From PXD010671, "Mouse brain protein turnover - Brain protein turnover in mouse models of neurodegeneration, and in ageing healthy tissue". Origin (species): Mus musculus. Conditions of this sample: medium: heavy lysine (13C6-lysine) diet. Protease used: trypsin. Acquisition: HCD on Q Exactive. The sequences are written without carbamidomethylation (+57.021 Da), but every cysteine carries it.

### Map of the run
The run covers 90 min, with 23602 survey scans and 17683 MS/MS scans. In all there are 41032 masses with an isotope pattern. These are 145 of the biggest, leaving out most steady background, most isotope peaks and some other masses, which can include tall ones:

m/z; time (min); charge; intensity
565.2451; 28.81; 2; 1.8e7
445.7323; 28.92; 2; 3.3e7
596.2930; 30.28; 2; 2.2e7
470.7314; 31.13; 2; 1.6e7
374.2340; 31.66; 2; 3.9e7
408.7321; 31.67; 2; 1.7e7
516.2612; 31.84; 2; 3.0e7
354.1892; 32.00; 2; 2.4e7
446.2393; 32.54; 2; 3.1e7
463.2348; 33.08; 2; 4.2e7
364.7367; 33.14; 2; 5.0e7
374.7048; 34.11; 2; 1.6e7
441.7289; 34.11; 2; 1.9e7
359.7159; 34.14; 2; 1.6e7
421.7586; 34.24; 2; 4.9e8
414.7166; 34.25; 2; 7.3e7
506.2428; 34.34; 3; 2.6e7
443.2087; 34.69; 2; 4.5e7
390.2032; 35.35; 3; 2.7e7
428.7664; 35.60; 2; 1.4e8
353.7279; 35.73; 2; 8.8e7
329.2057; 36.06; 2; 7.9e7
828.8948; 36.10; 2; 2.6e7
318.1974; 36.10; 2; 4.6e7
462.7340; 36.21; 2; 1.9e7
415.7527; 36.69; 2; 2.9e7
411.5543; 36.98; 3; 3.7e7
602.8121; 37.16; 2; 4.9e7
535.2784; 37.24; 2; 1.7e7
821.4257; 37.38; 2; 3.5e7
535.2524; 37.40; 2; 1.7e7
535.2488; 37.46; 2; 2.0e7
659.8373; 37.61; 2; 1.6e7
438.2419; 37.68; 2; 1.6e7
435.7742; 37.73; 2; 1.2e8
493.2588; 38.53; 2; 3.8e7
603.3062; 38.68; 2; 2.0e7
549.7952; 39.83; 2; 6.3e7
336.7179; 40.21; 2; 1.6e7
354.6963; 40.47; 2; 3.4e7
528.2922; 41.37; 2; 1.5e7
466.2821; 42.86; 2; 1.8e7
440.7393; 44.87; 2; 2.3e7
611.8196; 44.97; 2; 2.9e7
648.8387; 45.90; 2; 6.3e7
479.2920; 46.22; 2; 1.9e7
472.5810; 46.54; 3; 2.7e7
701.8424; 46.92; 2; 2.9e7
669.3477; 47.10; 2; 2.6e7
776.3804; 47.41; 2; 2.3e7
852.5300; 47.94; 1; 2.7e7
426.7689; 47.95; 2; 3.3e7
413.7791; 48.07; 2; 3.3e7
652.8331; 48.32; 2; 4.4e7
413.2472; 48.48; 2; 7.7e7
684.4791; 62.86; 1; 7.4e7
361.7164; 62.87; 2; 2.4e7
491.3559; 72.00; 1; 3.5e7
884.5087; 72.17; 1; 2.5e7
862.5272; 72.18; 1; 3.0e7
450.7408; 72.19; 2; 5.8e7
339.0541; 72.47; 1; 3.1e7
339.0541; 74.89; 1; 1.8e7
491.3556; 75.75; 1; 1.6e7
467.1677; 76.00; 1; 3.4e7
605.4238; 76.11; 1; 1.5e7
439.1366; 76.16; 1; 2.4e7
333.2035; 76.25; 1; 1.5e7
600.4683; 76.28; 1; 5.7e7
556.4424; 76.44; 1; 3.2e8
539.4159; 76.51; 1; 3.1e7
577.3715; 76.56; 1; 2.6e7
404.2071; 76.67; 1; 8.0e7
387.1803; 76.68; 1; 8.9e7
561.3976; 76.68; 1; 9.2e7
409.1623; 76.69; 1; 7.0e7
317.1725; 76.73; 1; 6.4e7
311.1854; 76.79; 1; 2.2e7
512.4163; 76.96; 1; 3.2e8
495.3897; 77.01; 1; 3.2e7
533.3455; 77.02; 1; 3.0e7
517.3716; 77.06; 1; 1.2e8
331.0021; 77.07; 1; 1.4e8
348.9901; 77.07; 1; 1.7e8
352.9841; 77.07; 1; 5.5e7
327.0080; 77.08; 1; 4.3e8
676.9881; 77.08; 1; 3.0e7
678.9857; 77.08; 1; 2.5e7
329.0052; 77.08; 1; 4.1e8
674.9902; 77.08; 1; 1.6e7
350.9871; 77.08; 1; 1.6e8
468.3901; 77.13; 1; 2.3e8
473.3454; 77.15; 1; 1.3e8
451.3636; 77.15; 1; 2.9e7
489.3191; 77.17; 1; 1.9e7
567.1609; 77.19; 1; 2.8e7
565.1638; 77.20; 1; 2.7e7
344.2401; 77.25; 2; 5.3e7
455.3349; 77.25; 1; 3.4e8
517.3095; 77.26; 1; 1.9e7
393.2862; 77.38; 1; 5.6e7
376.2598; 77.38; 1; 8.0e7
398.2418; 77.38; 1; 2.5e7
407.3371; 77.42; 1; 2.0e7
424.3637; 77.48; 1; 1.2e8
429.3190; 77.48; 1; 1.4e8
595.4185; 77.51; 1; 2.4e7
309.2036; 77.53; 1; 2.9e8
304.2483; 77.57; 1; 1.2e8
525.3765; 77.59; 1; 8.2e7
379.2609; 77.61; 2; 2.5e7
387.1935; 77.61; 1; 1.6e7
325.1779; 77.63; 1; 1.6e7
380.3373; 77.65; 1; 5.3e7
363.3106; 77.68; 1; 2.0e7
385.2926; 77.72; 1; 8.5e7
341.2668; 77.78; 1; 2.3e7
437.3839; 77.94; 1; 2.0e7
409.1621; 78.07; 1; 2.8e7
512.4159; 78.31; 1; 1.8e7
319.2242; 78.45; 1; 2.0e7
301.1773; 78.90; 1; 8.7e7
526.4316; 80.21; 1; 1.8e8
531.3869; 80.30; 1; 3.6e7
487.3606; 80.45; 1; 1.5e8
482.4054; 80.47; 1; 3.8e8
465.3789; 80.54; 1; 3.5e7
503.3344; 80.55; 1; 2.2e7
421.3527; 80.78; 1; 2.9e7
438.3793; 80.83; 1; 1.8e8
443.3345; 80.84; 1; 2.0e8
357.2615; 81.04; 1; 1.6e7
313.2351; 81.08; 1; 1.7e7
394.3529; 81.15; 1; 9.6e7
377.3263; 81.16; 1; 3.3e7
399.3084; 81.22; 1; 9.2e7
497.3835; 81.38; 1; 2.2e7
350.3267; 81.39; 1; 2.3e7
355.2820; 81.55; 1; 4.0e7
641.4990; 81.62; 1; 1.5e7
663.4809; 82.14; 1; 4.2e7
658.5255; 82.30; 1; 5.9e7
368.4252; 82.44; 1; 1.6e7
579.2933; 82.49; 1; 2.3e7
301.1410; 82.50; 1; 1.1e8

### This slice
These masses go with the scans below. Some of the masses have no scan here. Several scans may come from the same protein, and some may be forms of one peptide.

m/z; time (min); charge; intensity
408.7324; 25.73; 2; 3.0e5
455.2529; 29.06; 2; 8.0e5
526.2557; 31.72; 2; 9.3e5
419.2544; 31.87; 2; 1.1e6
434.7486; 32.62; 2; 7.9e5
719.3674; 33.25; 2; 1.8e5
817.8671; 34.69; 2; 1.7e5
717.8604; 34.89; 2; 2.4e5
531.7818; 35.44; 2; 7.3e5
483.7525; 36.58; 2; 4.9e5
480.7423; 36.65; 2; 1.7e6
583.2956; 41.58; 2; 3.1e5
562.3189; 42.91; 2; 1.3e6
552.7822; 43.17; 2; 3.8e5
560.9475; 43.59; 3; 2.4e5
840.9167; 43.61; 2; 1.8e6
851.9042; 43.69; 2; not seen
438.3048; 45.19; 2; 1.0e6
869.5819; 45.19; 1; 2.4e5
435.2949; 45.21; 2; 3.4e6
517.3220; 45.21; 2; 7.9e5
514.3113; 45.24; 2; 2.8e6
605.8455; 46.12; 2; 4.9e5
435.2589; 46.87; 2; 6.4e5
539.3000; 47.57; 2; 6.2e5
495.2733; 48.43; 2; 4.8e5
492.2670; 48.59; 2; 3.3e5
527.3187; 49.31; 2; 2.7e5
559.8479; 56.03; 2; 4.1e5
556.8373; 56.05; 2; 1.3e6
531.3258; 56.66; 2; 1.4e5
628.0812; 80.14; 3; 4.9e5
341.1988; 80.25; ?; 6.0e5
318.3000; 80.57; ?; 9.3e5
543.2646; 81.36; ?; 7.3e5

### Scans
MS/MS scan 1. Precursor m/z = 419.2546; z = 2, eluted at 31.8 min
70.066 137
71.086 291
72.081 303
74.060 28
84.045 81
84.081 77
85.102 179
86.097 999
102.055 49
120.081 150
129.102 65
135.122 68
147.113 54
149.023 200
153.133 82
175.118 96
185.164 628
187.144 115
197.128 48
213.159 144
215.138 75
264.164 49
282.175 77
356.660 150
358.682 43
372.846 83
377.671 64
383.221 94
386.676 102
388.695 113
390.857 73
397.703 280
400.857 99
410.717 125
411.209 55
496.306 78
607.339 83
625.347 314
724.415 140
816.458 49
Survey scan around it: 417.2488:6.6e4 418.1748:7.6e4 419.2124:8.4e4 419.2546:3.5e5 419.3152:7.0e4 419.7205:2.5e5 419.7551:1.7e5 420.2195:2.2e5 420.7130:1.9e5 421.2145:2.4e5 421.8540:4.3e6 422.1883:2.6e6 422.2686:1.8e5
Candidate sequences:
  LVELTEK(+6), confident
What each peak is: 153.13 y1 | 282.18 y2 | 383.22 y3 | 496.31 y4 | 625.35 y5 | 724.42 y6 | 213.16 b2 | 135.12 y1-H2O | 264.16 y2-H2O | 607.34 y5-H2O | 185.16 a2 | 187.14 int(LT-CO) | 197.13 int(LT-H2O) | 215.14 int(LT) | 72.08 V immonium | 74.06 T immonium | 84.05 E-H2O immonium | 86.10 L/I immonium | 102.06 E immonium

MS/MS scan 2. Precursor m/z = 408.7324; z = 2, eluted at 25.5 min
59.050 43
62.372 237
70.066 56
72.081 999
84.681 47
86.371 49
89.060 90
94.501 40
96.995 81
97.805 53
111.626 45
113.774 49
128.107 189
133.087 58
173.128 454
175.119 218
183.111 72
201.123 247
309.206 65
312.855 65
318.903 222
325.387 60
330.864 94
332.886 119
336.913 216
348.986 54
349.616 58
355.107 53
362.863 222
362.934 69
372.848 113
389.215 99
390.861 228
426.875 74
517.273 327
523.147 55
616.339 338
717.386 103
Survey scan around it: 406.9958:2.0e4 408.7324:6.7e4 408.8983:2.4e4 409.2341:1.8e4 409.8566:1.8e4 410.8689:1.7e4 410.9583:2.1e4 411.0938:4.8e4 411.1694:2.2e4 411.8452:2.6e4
Candidate sequences:
  VTVQVDR, confident
What each peak is: 175.12 y1 | 389.22 y3 | 517.27 y4 | 616.34 y5 | 717.39 y6 | 201.12 b2 | 183.11 b2-H2O | 173.13 a2 | 72.08 V immonium

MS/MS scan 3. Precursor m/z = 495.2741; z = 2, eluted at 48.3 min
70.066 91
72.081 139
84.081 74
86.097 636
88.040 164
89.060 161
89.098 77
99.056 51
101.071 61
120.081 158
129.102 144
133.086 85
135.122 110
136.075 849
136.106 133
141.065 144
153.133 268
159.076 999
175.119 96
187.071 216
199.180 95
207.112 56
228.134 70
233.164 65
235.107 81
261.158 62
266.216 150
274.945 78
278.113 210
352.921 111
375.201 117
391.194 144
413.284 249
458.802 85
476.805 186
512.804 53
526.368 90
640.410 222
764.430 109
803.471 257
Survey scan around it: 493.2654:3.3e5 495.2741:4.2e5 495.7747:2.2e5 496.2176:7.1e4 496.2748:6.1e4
Candidate sequences:
  DAYNIFLK(+6), confident
What each peak is: 153.13 y1 | 266.22 y2 | 413.28 y3 | 526.37 y4 | 640.41 y5 | 803.47 y6 | 187.07 b2 | 135.12 y1-H2O | 136.11 y1-NH3 | 88.04 a1 | 159.08 a2 | 207.11 int(AY-CO) | 228.13 int(NI) | 233.16 int(IF-CO) | 235.11 int(AY) | 261.16 int(IF) | 278.11 int(YN) | 375.20 int(NIF) | 391.19 int(YNI) | 86.10 L/I immonium | 120.08 F immonium | 136.08 Y immonium

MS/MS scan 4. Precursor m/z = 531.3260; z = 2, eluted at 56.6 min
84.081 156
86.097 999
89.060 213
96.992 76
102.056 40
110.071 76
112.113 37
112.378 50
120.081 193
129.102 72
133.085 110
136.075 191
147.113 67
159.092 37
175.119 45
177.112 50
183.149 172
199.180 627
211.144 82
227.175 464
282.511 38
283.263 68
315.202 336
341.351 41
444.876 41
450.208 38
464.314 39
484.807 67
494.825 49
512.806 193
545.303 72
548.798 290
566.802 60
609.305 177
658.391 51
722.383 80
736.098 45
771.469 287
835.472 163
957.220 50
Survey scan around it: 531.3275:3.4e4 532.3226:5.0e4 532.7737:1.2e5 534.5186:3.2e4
Candidate sequences:
  LLLIFM(ox)PAK, confident
What each peak is: 147.11 y1 | 315.20 y3 | 609.31 y5 | 722.38 y6 | 835.47 y7 | 227.18 b2 | 129.10 y1-H2O | 545.30 y5-CH4SO | 658.39 y6-CH4SO | 771.47 y7-CH4SO | 199.18 a2 | 84.08 K-NH3 immonium | 86.10 L/I immonium | 120.08 F immonium

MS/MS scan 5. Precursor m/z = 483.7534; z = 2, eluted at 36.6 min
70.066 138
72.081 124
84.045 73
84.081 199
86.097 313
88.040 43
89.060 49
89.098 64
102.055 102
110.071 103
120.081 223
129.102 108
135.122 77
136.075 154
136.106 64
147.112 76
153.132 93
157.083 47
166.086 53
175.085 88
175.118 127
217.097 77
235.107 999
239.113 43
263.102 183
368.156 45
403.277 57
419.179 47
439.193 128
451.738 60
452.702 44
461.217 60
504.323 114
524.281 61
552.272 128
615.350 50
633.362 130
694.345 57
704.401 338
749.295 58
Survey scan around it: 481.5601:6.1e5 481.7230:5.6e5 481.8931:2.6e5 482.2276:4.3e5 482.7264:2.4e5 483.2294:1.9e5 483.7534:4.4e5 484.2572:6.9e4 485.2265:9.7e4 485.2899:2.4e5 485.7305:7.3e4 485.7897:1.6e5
Candidate sequences:
  DFAETHIK(+6), confident
What each peak is: 153.13 y1 | 403.28 y3 | 504.32 y4 | 633.36 y5 | 704.40 y6 | 263.10 b2 | 135.12 y1-H2O | 136.11 y1-NH3 | 615.35 y5-H2O | 88.04 a1 | 235.11 a2 | 239.11 int(TH) | 368.16 int(ETH) | 439.19 int(AETH) | 84.05 E-H2O immonium | 86.10 L/I immonium | 102.06 E immonium | 110.07 H immonium | 120.08 F immonium

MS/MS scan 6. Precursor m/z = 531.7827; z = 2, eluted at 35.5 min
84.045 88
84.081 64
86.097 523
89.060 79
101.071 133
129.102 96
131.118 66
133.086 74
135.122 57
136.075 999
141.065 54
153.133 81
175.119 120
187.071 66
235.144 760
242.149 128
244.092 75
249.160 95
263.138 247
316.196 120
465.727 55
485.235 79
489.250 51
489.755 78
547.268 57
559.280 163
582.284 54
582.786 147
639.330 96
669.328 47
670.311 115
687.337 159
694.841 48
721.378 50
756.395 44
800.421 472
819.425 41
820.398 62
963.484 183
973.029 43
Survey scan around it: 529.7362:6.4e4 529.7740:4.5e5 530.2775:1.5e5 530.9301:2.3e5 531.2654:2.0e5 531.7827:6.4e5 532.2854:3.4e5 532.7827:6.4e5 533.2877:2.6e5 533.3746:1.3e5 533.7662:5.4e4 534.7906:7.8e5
Candidate sequences:
  VYLQNEYK(+6), confident
What each peak is: 153.13 y1 | 316.20 y2 | 559.28 y4 | 687.34 y5 | 800.42 y6 | 963.48 y7 | 263.14 b2 | 135.12 y1-H2O | 669.33 y5-H2O | 670.31 y5-NH3 | 235.14 a2 | 242.15 int(LQ) | 244.09 int(NE) | 485.24 int(LQNE) | 84.05 E-H2O immonium | 86.10 L/I immonium | 101.07 Q immonium | 136.08 Y immonium

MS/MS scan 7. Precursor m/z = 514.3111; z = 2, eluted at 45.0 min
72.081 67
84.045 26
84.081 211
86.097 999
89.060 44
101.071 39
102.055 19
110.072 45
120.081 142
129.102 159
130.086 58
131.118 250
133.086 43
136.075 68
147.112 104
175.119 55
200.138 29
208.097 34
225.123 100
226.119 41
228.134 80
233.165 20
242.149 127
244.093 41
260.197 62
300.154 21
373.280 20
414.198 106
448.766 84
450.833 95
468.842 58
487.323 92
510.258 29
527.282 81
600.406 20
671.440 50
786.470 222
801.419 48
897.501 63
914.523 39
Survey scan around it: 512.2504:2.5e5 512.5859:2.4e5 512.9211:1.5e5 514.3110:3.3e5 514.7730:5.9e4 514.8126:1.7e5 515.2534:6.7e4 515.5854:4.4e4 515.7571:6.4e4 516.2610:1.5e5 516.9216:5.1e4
Candidate sequences:
  LQDAINILK, confident
What each peak is: 147.11 y1 | 260.20 y2 | 373.28 y3 | 487.32 y4 | 600.41 y5 | 671.44 y6 | 786.47 y7 | 914.52 y8 | 242.15 b2 | 129.10 y1-H2O | 130.09 y1-NH3 | 897.50 y8-NH3 | 448.77 y8-H2O(2+) | 225.12 b2-NH3 | 200.14 int(IN-CO) | 228.13 int(IN) | 244.09 int(QD) | 300.15 int(DAI) | 414.20 int(DAIN) | 84.05 Q-NH3 immonium | 84.08 K-NH3 immonium | 86.10 L/I immonium | 101.07 Q immonium

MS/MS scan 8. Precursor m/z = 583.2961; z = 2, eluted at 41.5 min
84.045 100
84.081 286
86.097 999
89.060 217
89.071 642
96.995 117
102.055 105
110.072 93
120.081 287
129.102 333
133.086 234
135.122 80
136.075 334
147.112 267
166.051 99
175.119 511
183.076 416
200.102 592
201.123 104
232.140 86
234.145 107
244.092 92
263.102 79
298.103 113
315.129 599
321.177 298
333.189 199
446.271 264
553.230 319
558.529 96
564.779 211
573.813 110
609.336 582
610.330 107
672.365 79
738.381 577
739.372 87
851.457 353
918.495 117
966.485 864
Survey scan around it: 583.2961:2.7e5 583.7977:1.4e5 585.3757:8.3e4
Candidate sequences:
  AQDLEYLTGR, confident
What each peak is: 175.12 y1 | 232.14 y2 | 333.19 y3 | 446.27 y4 | 609.34 y5 | 738.38 y6 | 851.46 y7 | 966.49 y8 | 200.10 b2 | 315.13 b3 | 183.08 b2-NH3 | 298.10 b3-NH3 | 244.09 int(QD) | 84.05 E-H2O immonium | 86.10 L/I immonium | 102.06 E immonium | 136.08 Y immonium

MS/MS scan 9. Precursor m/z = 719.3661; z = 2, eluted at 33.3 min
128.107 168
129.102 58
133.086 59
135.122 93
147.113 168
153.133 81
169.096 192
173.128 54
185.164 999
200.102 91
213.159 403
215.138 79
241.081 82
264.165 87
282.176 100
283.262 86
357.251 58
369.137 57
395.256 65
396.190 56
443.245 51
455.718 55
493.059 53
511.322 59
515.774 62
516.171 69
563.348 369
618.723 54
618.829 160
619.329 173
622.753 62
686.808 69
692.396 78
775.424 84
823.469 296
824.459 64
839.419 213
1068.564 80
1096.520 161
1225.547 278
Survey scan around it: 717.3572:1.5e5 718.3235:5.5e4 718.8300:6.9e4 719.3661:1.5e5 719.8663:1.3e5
Candidate sequences:
  VIEEQM(ox)EPALEK(+6), confident
What each peak is: 153.13 y1 | 282.18 y2 | 395.26 y3 | 563.35 y5 | 692.40 y6 | 839.42 y7 | 1096.52 y9 | 1225.55 y10 | 213.16 b2 | 135.12 y1-H2O | 264.17 y2-H2O | 775.42 y7-CH4SO | 185.16 a2 | 169.10 int(PA)

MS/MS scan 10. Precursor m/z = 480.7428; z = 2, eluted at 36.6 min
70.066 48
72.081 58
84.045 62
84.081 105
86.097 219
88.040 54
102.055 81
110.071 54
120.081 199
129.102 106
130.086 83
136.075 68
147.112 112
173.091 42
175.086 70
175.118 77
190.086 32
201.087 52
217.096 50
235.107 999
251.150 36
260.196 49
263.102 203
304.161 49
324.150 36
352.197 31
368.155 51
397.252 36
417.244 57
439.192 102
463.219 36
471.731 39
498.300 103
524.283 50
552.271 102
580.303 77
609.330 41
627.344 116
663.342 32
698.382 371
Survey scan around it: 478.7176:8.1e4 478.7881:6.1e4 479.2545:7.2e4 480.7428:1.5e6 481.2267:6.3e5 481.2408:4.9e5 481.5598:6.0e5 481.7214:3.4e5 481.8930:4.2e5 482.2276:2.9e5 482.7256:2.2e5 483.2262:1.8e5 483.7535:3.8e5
Compared with scan 5, this peptide measures about 6.02 Da lighter. Recurring here: scan 5's b2. Shifted by that mass: that scan's y1 to 147.11, y3 to 397.25, y4 to 498.30, y5 to 627.34, y6 to 698.38.
Candidate sequences:
  DFAETHIK, confident
What each peak is: 147.11 y1 | 260.20 y2 | 397.25 y3 | 498.30 y4 | 627.34 y5 | 698.38 y6 | 263.10 b2 | 129.10 y1-H2O | 130.09 y1-NH3 | 609.33 y5-H2O | 88.04 a1 | 235.11 a2 | 471.73 p-H2O(2+) | 173.09 int(AE-CO) | 201.09 int(AE) | 251.15 int(HI) | 352.20 int(THI) | 368.16 int(ETH) | 439.19 int(AETH) | 84.05 E-H2O immonium | 84.08 K-NH3 immonium | 86.10 L/I immonium | 102.06 E immonium | 110.07 H immonium | 120.08 F immonium

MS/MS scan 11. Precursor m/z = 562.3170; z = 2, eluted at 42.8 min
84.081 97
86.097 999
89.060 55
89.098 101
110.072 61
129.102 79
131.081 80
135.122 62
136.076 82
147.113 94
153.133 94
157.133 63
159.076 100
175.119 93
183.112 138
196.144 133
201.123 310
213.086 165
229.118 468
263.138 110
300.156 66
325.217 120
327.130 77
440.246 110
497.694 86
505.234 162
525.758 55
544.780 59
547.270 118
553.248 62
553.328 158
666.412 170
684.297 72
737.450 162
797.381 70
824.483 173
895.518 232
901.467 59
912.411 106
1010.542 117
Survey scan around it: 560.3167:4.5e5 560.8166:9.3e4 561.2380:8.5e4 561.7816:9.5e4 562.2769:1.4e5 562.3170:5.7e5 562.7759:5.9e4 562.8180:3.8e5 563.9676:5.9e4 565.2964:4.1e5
Candidate sequences:
  LDASAILDTAK(+6), confident
What each peak is: 153.13 y1 | 325.22 y3 | 440.25 y4 | 553.33 y5 | 666.41 y6 | 737.45 y7 | 824.48 y8 | 895.52 y9 | 1010.54 y10 | 229.12 b2 | 300.16 b3 | 135.12 y1-H2O | 201.12 a2 | 131.08 int(AS-CO) | 159.08 int(AS) | 86.10 L/I immonium

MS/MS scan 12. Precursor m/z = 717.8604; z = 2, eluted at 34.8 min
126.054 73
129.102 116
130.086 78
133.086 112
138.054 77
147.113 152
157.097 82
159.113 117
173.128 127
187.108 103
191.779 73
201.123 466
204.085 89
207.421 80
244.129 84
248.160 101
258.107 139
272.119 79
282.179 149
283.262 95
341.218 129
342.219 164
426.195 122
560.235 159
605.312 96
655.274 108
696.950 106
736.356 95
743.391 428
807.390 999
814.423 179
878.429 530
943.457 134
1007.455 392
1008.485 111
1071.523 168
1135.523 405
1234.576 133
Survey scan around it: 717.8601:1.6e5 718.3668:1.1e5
Candidate sequences:
  ISVGAEAPSM(ox)IDTK, confident
What each peak is: 147.11 y1 | 248.16 y2 | 807.39 y7 | 878.43 y8 | 1135.52 y11 | 201.12 b2 | 129.10 y1-H2O | 130.09 y1-NH3 | 743.39 y7-CH4SO | 814.42 y8-CH4SO | 1071.52 y11-CH4SO | 282.18 b3-H2O | 173.13 a2 | 157.10 int(VG) | 159.11 int(SV-CO) | 187.11 int(SV) | 244.13 int(SVG) | 258.11 int(GAE) | 560.24 int(PSM(ox)ID)

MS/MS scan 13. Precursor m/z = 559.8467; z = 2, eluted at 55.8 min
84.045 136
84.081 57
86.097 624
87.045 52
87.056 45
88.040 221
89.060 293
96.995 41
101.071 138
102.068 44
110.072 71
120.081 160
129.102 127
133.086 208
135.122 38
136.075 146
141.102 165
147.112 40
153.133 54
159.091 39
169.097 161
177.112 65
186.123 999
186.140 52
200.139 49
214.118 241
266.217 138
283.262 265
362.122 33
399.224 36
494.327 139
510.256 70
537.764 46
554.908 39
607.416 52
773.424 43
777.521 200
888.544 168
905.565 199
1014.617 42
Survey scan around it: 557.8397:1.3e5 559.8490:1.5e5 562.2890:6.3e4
Candidate sequences:
  NVQGIIDILK(+6), confident
What each peak is: 153.13 y1 | 266.22 y2 | 494.33 y4 | 607.42 y5 | 777.52 y7 | 214.12 b2 | 135.12 y1-H2O | 888.54 y8-NH3 | 87.06 a1 | 186.12 a2 | 399.22 int(GIID) | 84.05 Q-NH3 immonium | 86.10 L/I immonium | 88.04 D immonium | 101.07 Q immonium

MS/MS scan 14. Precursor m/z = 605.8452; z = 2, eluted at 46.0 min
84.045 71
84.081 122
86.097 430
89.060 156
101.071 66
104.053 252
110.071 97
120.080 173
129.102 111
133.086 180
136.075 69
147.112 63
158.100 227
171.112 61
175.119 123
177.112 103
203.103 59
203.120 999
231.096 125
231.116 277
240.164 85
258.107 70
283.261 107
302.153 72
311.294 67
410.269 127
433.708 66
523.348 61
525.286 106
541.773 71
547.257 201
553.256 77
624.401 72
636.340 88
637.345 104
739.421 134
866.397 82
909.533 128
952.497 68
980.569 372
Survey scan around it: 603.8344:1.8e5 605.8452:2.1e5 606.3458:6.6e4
Candidate sequences:
  MVAGLDTIGLSK(+6), confident
What each peak is: 240.16 y2 | 410.27 y4 | 523.35 y5 | 624.40 y6 | 739.42 y7 | 909.53 y9 | 980.57 y10 | 231.12 b2 | 302.15 b3 | 203.12 a2 | 171.11 int(VA) | 86.10 L/I immonium | 104.05 M immonium

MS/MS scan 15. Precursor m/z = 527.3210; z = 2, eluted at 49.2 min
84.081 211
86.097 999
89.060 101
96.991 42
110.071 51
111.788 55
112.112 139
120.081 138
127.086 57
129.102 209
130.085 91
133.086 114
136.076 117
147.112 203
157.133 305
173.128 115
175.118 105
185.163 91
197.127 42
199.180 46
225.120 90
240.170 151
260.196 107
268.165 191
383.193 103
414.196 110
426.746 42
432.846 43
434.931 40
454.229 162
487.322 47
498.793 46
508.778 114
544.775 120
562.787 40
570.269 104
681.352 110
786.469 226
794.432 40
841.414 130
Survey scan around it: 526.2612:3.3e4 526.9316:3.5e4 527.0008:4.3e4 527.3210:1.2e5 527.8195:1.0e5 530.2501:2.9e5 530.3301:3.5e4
Compared with scan 7, the neutral mass is about 26.02 Da heavier. Recurring here: scan 7's y1, y2, y4 and y7. Shifted by that mass: scan 7's b2 to 268.17.
Candidate sequences:
  (+26)-LQDAINILK, fairly confident
What each peak is: 147.11 y1 | 260.20 y2 | 487.32 y4 | 786.47 y7 | 268.17 b2 | 383.19 b3 | 454.23 b4 | 681.35 b6 | 794.43 b7 | 129.10 y1-H2O | 130.09 y1-NH3 | 112.11 a1 | 240.17 a2 | 414.20 int(DAIN) | 84.08 K-NH3 immonium | 86.10 L/I immonium

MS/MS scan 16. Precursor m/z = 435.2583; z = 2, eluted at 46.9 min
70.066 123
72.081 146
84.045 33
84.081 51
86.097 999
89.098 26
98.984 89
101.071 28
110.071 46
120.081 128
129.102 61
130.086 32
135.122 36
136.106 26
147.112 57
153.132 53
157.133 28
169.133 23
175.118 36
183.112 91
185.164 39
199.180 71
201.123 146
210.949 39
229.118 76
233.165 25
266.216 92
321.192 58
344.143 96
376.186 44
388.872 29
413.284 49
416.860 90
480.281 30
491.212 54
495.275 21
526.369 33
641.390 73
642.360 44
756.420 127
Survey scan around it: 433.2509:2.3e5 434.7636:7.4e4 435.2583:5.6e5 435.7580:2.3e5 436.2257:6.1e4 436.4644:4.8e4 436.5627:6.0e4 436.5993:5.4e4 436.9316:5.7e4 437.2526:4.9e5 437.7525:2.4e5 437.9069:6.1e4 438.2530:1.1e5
Candidate sequences:
  LDDLFLK(+6), confident
What each peak is: 153.13 y1 | 266.22 y2 | 413.28 y3 | 526.37 y4 | 641.39 y5 | 756.42 y6 | 229.12 b2 | 344.14 b3 | 135.12 y1-H2O | 136.11 y1-NH3 | 201.12 a2 | 376.19 int(DLF) | 491.21 int(DDLF) | 86.10 L/I immonium | 120.08 F immonium

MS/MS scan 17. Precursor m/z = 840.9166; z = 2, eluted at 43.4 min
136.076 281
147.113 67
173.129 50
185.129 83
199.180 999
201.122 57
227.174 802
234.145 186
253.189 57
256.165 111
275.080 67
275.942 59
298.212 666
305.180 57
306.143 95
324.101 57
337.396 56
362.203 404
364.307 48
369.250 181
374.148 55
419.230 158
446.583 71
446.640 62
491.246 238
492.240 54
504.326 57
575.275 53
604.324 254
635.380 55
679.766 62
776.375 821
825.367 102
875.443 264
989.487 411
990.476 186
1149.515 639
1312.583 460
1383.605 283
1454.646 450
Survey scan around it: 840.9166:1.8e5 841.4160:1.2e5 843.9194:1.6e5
Candidate sequences:
  LIAAYCNVGDIEGASK, confident
What each peak is: 147.11 y1 | 234.15 y2 | 305.18 y3 | 362.20 y4 | 491.25 y5 | 604.32 y6 | 776.38 y8 | 875.44 y9 | 989.49 y10 | 1149.52 y11 | 1312.58 y12 | 1383.61 y13 | 1454.65 y14 | 227.17 b2 | 298.21 b3 | 369.25 b4 | 199.18 a2 | 185.13 int(IA) | 256.17 int(IAA) | 275.08 int(CN) | 306.14 int(AAY) | 324.10 int(YC) | 374.15 int(CNV) | 419.23 int(IAAY) | 136.08 Y immonium

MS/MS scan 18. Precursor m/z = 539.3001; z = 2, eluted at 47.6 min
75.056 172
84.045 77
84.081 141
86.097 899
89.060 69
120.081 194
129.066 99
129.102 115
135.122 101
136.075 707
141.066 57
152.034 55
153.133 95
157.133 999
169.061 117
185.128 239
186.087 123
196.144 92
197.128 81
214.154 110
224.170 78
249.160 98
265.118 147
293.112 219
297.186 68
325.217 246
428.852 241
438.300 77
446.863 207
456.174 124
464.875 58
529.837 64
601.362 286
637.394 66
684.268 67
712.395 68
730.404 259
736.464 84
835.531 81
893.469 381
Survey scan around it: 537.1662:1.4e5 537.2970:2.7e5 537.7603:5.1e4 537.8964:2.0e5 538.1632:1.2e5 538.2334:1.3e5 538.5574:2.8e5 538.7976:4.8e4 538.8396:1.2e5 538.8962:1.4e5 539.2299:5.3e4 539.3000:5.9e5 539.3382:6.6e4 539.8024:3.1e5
Candidate sequences:
  ALYEYLTAK(+6), confident
What each peak is: 153.13 y1 | 224.17 y2 | 325.22 y3 | 438.30 y4 | 601.36 y5 | 730.40 y6 | 893.47 y7 | 185.13 b2 | 135.12 y1-H2O | 712.40 y6-H2O | 157.13 a2 | 265.12 int(YE-CO) | 293.11 int(YE) | 456.17 int(YEY) | 84.05 E-H2O immonium | 86.10 L/I immonium | 136.08 Y immonium

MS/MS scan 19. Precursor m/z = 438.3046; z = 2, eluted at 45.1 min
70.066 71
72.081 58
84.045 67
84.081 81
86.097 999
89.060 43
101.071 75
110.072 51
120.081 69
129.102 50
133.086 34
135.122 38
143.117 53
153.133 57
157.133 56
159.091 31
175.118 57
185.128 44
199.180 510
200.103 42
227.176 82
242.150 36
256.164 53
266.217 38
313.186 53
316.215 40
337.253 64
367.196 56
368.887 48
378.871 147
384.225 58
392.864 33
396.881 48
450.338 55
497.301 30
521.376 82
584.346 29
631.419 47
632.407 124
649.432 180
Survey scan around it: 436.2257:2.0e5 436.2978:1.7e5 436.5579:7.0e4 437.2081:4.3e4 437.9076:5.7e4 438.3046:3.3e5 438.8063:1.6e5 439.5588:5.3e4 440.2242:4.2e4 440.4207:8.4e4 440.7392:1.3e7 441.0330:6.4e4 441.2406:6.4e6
Candidate sequences:
  LIQALALK(+6), confident
What each peak is: 153.13 y1 | 266.22 y2 | 337.25 y3 | 450.34 y4 | 521.38 y5 | 649.43 y6 | 227.18 b2 | 135.12 y1-H2O | 632.41 y6-NH3 | 199.18 a2 | 157.13 int(AL-CO) | 185.13 int(AL) | 200.10 int(QA) | 242.15 int(IQ) | 256.16 int(ALA) | 313.19 int(IQA) | 384.23 int(QALA) | 84.05 Q-NH3 immonium | 86.10 L/I immonium | 101.07 Q immonium

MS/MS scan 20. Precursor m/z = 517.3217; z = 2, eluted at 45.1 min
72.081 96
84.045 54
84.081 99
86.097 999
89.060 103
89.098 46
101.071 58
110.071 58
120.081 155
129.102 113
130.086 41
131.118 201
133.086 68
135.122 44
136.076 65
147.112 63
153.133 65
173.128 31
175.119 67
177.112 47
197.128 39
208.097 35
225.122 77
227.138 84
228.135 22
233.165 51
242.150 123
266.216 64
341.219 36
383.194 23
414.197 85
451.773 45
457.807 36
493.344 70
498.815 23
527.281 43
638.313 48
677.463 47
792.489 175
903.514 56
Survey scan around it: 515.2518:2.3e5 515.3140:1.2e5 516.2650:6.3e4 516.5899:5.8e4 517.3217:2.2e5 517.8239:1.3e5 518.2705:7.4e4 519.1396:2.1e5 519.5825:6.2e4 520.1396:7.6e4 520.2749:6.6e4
Against scan 7, this peptide measures about 6.02 Da heavier. The peaks in common include scan 7's b2. Moved by the same mass: that scan's y1 to 153.13, y2 to 266.22, y4 to 493.34, y6 to 677.46, y7 to 792.49.
Candidate sequences:
  LQDAINILK(+6), confident
What each peak is: 153.13 y1 | 266.22 y2 | 493.34 y4 | 677.46 y6 | 792.49 y7 | 242.15 b2 | 135.12 y1-H2O | 903.51 y8-NH3 | 451.77 y8-H2O(2+) | 225.12 b2-NH3 | 638.31 b6-NH3 | 228.14 int(IN) | 341.22 int(INI) | 414.20 int(DAIN) | 84.05 Q-NH3 immonium | 86.10 L/I immonium | 101.07 Q immonium

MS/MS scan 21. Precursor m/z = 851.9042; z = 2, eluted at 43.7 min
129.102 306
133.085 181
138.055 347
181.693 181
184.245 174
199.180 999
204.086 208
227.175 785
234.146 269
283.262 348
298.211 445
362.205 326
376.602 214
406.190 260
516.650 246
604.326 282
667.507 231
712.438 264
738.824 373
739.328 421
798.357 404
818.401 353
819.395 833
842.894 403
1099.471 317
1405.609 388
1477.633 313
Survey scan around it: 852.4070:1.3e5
Candidate sequences:
  LIAAYCNVGDIEGASK with a sodium ion in place of a proton (+21.982 Da); the site is not settled, tentative
What each peak is: 234.15 y2 | 362.21 y4 | 604.33 y6 | 798.36 y8 | 1405.61 y13 | 738.82 y14(2+) | 227.18 b2 | 298.21 b3 | 1099.47 b10 | 129.10 y1-H2O | 199.18 a2 | 842.89 p-H2O(2+) | 739.33 y14(2+) isotope

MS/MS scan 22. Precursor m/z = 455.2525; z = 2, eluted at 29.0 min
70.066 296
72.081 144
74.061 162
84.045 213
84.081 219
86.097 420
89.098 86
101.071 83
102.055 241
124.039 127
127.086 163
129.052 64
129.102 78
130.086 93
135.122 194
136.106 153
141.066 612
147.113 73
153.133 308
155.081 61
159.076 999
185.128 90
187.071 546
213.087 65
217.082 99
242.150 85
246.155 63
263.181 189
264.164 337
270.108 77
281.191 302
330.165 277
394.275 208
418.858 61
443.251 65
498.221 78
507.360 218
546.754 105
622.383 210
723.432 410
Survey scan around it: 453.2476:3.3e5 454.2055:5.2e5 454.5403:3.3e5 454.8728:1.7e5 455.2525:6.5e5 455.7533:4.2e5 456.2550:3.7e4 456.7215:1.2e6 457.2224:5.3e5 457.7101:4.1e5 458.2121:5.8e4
Candidate sequences:
  GETDLIQK(+6), confident
What each peak is: 153.13 y1 | 281.19 y2 | 394.28 y3 | 507.36 y4 | 622.38 y5 | 723.43 y6 | 187.07 b2 | 135.12 y1-H2O | 136.11 y1-NH3 | 263.18 y2-H2O | 264.16 y2-NH3 | 270.11 b3-H2O | 498.22 b5-H2O | 159.08 a2 | 217.08 int(TD) | 242.15 int(IQ) | 330.17 int(TDL) | 443.25 int(TDLI) | 74.06 T immonium | 84.05 E-H2O immonium | 86.10 L/I immonium | 101.07 Q immonium | 102.06 E immonium

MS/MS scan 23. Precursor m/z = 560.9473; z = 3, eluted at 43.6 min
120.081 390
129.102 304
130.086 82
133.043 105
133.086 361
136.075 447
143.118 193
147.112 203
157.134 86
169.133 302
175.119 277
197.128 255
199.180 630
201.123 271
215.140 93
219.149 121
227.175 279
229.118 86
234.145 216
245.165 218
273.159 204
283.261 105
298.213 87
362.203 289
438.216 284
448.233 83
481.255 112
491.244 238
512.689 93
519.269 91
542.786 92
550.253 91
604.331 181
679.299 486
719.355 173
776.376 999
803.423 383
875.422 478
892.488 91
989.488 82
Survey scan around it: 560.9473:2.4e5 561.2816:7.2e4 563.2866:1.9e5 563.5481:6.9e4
Same neutral mass as scan 17, at another charge and at about the same time. Shared peaks include scan 17's b3, y1, y2, y4, y5, y6, y8 and y10.
Candidate sequences:
  LIAAYCNVGDIEGASK, confident
What each peak is: 147.11 y1 | 234.15 y2 | 362.20 y4 | 491.24 y5 | 604.33 y6 | 719.36 y7 | 776.38 y8 | 989.49 y10 | 227.18 b2 | 298.21 b3 | 129.10 y1-H2O | 130.09 y1-NH3 | 199.18 a2 | 201.12 int(DI-CO) | 229.12 int(DI) | 133.04 C(cam) immonium | 136.08 Y immonium

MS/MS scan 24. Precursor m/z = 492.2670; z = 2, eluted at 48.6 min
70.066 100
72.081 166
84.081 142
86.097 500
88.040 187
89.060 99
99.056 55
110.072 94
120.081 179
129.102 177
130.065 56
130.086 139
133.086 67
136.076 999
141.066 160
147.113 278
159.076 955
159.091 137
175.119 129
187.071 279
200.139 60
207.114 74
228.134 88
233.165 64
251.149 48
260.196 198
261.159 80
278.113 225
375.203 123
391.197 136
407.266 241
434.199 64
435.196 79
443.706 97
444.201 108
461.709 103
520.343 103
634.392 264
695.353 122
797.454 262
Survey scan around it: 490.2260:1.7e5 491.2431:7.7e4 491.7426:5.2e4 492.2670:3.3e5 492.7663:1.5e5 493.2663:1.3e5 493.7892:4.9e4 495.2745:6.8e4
Against scan 3, this peptide measures about 6.01 Da lighter. The peaks in common include scan 3's b2. Moved by the same mass: scan 3's y1 to 147.11, y2 to 260.20, y3 to 407.27, y4 to 520.34, y5 to 634.39.
Candidate sequences:
  DAYNIFLK, confident
What each peak is: 147.11 y1 | 260.20 y2 | 407.27 y3 | 520.34 y4 | 634.39 y5 | 797.45 y6 | 187.07 b2 | 129.10 y1-H2O | 130.09 y1-NH3 | 88.04 a1 | 159.08 a2 | 200.14 int(NI-CO) | 228.13 int(NI) | 233.17 int(IF-CO) | 261.16 int(IF) | 278.11 int(YN) | 375.20 int(NIF) | 391.20 int(YNI) | 84.08 K-NH3 immonium | 86.10 L/I immonium | 120.08 F immonium | 136.08 Y immonium

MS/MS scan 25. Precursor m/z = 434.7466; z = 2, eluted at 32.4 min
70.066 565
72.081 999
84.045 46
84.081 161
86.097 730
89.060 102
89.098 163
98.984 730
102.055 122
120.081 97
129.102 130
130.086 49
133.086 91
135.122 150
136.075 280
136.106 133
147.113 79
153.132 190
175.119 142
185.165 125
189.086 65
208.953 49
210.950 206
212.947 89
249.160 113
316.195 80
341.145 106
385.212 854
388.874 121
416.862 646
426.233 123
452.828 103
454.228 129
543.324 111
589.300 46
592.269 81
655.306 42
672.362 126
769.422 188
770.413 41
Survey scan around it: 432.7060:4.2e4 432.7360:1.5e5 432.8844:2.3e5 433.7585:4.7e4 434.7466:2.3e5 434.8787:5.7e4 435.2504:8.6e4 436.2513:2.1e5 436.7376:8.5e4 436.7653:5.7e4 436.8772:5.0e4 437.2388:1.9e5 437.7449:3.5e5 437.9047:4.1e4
Candidate sequences:
  VPENIYK(+6), confident
What each peak is: 153.13 y1 | 316.20 y2 | 543.32 y4 | 672.36 y5 | 769.42 y6 | 385.21 y6(2+) | 135.12 y1-H2O | 136.11 y1-NH3 | 426.23 p-NH3(2+) | 341.15 int(PEN) | 454.23 int(PENI) | 70.07 P immonium | 72.08 V immonium | 84.05 E-H2O immonium | 86.10 L/I immonium | 102.06 E immonium | 136.08 Y immonium

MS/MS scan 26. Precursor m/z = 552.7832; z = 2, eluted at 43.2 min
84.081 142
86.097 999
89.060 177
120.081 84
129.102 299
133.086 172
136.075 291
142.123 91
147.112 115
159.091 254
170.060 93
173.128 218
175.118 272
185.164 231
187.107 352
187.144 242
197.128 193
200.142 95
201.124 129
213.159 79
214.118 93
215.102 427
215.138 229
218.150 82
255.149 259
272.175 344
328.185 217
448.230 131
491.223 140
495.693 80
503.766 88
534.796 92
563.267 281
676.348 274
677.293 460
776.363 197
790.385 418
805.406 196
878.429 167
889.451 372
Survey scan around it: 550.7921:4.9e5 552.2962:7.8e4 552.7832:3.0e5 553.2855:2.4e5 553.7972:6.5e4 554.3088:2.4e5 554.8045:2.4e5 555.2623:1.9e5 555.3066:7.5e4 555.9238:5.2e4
Candidate sequences:
  DVLVWSNDR as its M+1 isotope, leaning
What each peak is: 175.12 y1 | 491.22 y4 | 677.29 y5 | 776.36 y6 | 889.45 y7 | 215.10 b2 | 328.19 b3 | 187.11 a2 | 185.16 int(VL-CO) | 213.16 int(VL) | 86.10 L/I immonium | 159.09 W immonium

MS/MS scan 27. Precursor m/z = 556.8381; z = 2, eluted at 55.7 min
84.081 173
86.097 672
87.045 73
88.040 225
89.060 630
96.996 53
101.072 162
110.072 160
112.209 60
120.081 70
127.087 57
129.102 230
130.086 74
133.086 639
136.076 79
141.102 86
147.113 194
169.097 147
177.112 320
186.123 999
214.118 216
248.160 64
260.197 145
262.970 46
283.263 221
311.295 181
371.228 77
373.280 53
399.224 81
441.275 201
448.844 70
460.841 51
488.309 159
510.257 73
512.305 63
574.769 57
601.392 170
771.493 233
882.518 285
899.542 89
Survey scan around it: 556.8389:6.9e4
Against scan 13, the neutral mass is about 6.02 Da lighter. Recurring here: that scan's b2. Moved by the same mass: that scan's y1 to 147.11, y2 to 260.20, y4 to 488.31, y5 to 601.39, y7 to 771.49.
Candidate sequences:
  NVQGIIDILK, confident
What each peak is: 147.11 y1 | 260.20 y2 | 373.28 y3 | 488.31 y4 | 601.39 y5 | 771.49 y7 | 214.12 b2 | 129.10 y1-H2O | 130.09 y1-NH3 | 441.28 y8-H2O(2+) | 186.12 a2 | 399.22 int(GIID) | 84.08 K-NH3 immonium | 86.10 L/I immonium | 88.04 D immonium | 101.07 Q immonium

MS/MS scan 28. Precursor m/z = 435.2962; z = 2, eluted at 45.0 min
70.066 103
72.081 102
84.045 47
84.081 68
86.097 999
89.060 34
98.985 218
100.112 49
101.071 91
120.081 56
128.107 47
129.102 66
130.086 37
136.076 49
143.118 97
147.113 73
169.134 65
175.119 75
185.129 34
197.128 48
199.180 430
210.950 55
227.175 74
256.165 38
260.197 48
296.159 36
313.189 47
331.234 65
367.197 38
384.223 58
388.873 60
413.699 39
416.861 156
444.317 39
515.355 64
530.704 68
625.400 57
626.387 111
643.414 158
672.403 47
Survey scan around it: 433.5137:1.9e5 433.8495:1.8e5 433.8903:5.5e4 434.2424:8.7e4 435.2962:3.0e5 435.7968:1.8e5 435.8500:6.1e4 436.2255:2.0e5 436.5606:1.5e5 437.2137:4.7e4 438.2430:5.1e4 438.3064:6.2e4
Against scan 19, the neutral mass is about 6.02 Da lighter. The peaks in common include scan 19's b2. Moved by the same mass: scan 19's y1 to 147.11, y2 to 260.20, y3 to 331.23, y4 to 444.32, y5 to 515.36.
Candidate sequences:
  LIQALALK, confident
What each peak is: 147.11 y1 | 260.20 y2 | 331.23 y3 | 444.32 y4 | 515.36 y5 | 643.41 y6 | 227.18 b2 | 129.10 y1-H2O | 130.09 y1-NH3 | 626.39 y6-NH3 | 199.18 a2 | 185.13 int(AL) | 256.17 int(ALA) | 313.19 int(IQA) | 384.22 int(QALA) | 84.05 Q-NH3 immonium | 84.08 K-NH3 immonium | 86.10 L/I immonium | 101.07 Q immonium

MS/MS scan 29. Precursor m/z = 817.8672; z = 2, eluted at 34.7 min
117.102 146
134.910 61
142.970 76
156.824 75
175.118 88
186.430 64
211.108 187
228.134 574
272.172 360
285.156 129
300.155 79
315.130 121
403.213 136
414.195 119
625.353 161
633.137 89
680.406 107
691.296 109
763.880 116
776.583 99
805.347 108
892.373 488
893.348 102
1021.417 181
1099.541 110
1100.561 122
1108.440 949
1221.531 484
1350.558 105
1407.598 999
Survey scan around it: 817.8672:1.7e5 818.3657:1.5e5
Candidate sequences:
  VQGELSESNCGAMPR, confident
What each peak is: 175.12 y1 | 272.17 y2 | 403.21 y3 | 691.30 y6 | 805.35 y7 | 892.37 y8 | 1021.42 y9 | 1108.44 y10 | 1221.53 y11 | 1350.56 y12 | 1407.60 y13 | 228.13 b2 | 285.16 b3 | 414.20 b4 | 211.11 b2-NH3 | 300.16 int(GEL) | 315.13 int(QGE)

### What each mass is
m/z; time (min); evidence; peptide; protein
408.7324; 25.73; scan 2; VTVQVDR; Plxna4
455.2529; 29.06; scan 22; GETDLIQK(+6); Lrpprc
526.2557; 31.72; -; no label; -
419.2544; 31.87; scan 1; LVELTEK(+6); Lrpprc
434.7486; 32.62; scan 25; VPENIYK(+6); Lrpprc
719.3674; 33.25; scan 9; VIEEQM(ox)EPALEK(+6); Lrpprc
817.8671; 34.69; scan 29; VQGELSESNCGAMPR; Cntnap1
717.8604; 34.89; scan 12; ISVGAEAPSM(ox)IDTK; Oplah
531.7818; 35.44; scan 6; VYLQNEYK(+6); Lrpprc
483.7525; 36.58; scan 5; DFAETHIK(+6); Lrpprc
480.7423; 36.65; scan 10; DFAETHIK; Lrpprc
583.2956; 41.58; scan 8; AQDLEYLTGR; Slc4a3
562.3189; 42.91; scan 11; LDASAILDTAK(+6); Lrpprc
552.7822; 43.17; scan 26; DVLVWSNDR as its M+1 isotope (uncertain); -
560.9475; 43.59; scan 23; LIAAYCNVGDIEGASK; Lrpprc
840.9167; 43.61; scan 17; LIAAYCNVGDIEGASK; Lrpprc
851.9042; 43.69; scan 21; LIAAYCNVGDIEGASK, carrying a sodium ion in place of a proton (+21.982 Da) at an undetermined site (only a guess); Lrpprc, if the peptide is right
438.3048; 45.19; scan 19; LIQALALK(+6); Lrpprc
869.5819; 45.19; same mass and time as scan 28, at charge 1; LIQALALK; Lrpprc
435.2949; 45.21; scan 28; LIQALALK; Lrpprc
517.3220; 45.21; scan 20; LQDAINILK(+6); Lrpprc
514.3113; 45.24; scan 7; LQDAINILK; Lrpprc
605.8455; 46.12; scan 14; MVAGLDTIGLSK(+6); Lrpprc
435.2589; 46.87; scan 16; LDDLFLK(+6); Lrpprc
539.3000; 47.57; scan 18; ALYEYLTAK(+6); Lrpprc
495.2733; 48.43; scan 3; DAYNIFLK(+6); Lrpprc
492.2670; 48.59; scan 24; DAYNIFLK; Lrpprc
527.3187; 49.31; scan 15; (+26)-LQDAINILK; Lrpprc
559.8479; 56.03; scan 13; NVQGIIDILK(+6); Lrpprc
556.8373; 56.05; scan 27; NVQGIIDILK; Lrpprc
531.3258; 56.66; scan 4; LLLIFM(ox)PAK; Slc4a3
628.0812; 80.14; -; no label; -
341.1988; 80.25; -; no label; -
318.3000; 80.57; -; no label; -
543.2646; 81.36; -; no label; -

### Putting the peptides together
- Scans 1, 3, 5, 6, 7, 9, 10, 11, 13, 14, 15, 16, 17, 18, 19, 20, 22, 23, 24, 25, 27 and 28: 15 peptides of Leucine-rich PPR motif-containing protein, mitochondrial (Lrpprc, Q6PB66). These scans cover residues 170-177, 202-217, 453-462, 617-623, 739-749, 763-771, 868-875, 941-947, 1049-1056, 1090-1097, 1144-1151, 1163-1174, 1223-1234, 1337-1345 and 1349-1355 of its 1392 residues. Scan 21 may belong here too.
- Scans 4 and 8: 2 peptides of Anion exchange protein 3 (Slc4a3, P16283). These scans cover residues 783-792 and 1126-1134 of its 1227 residues.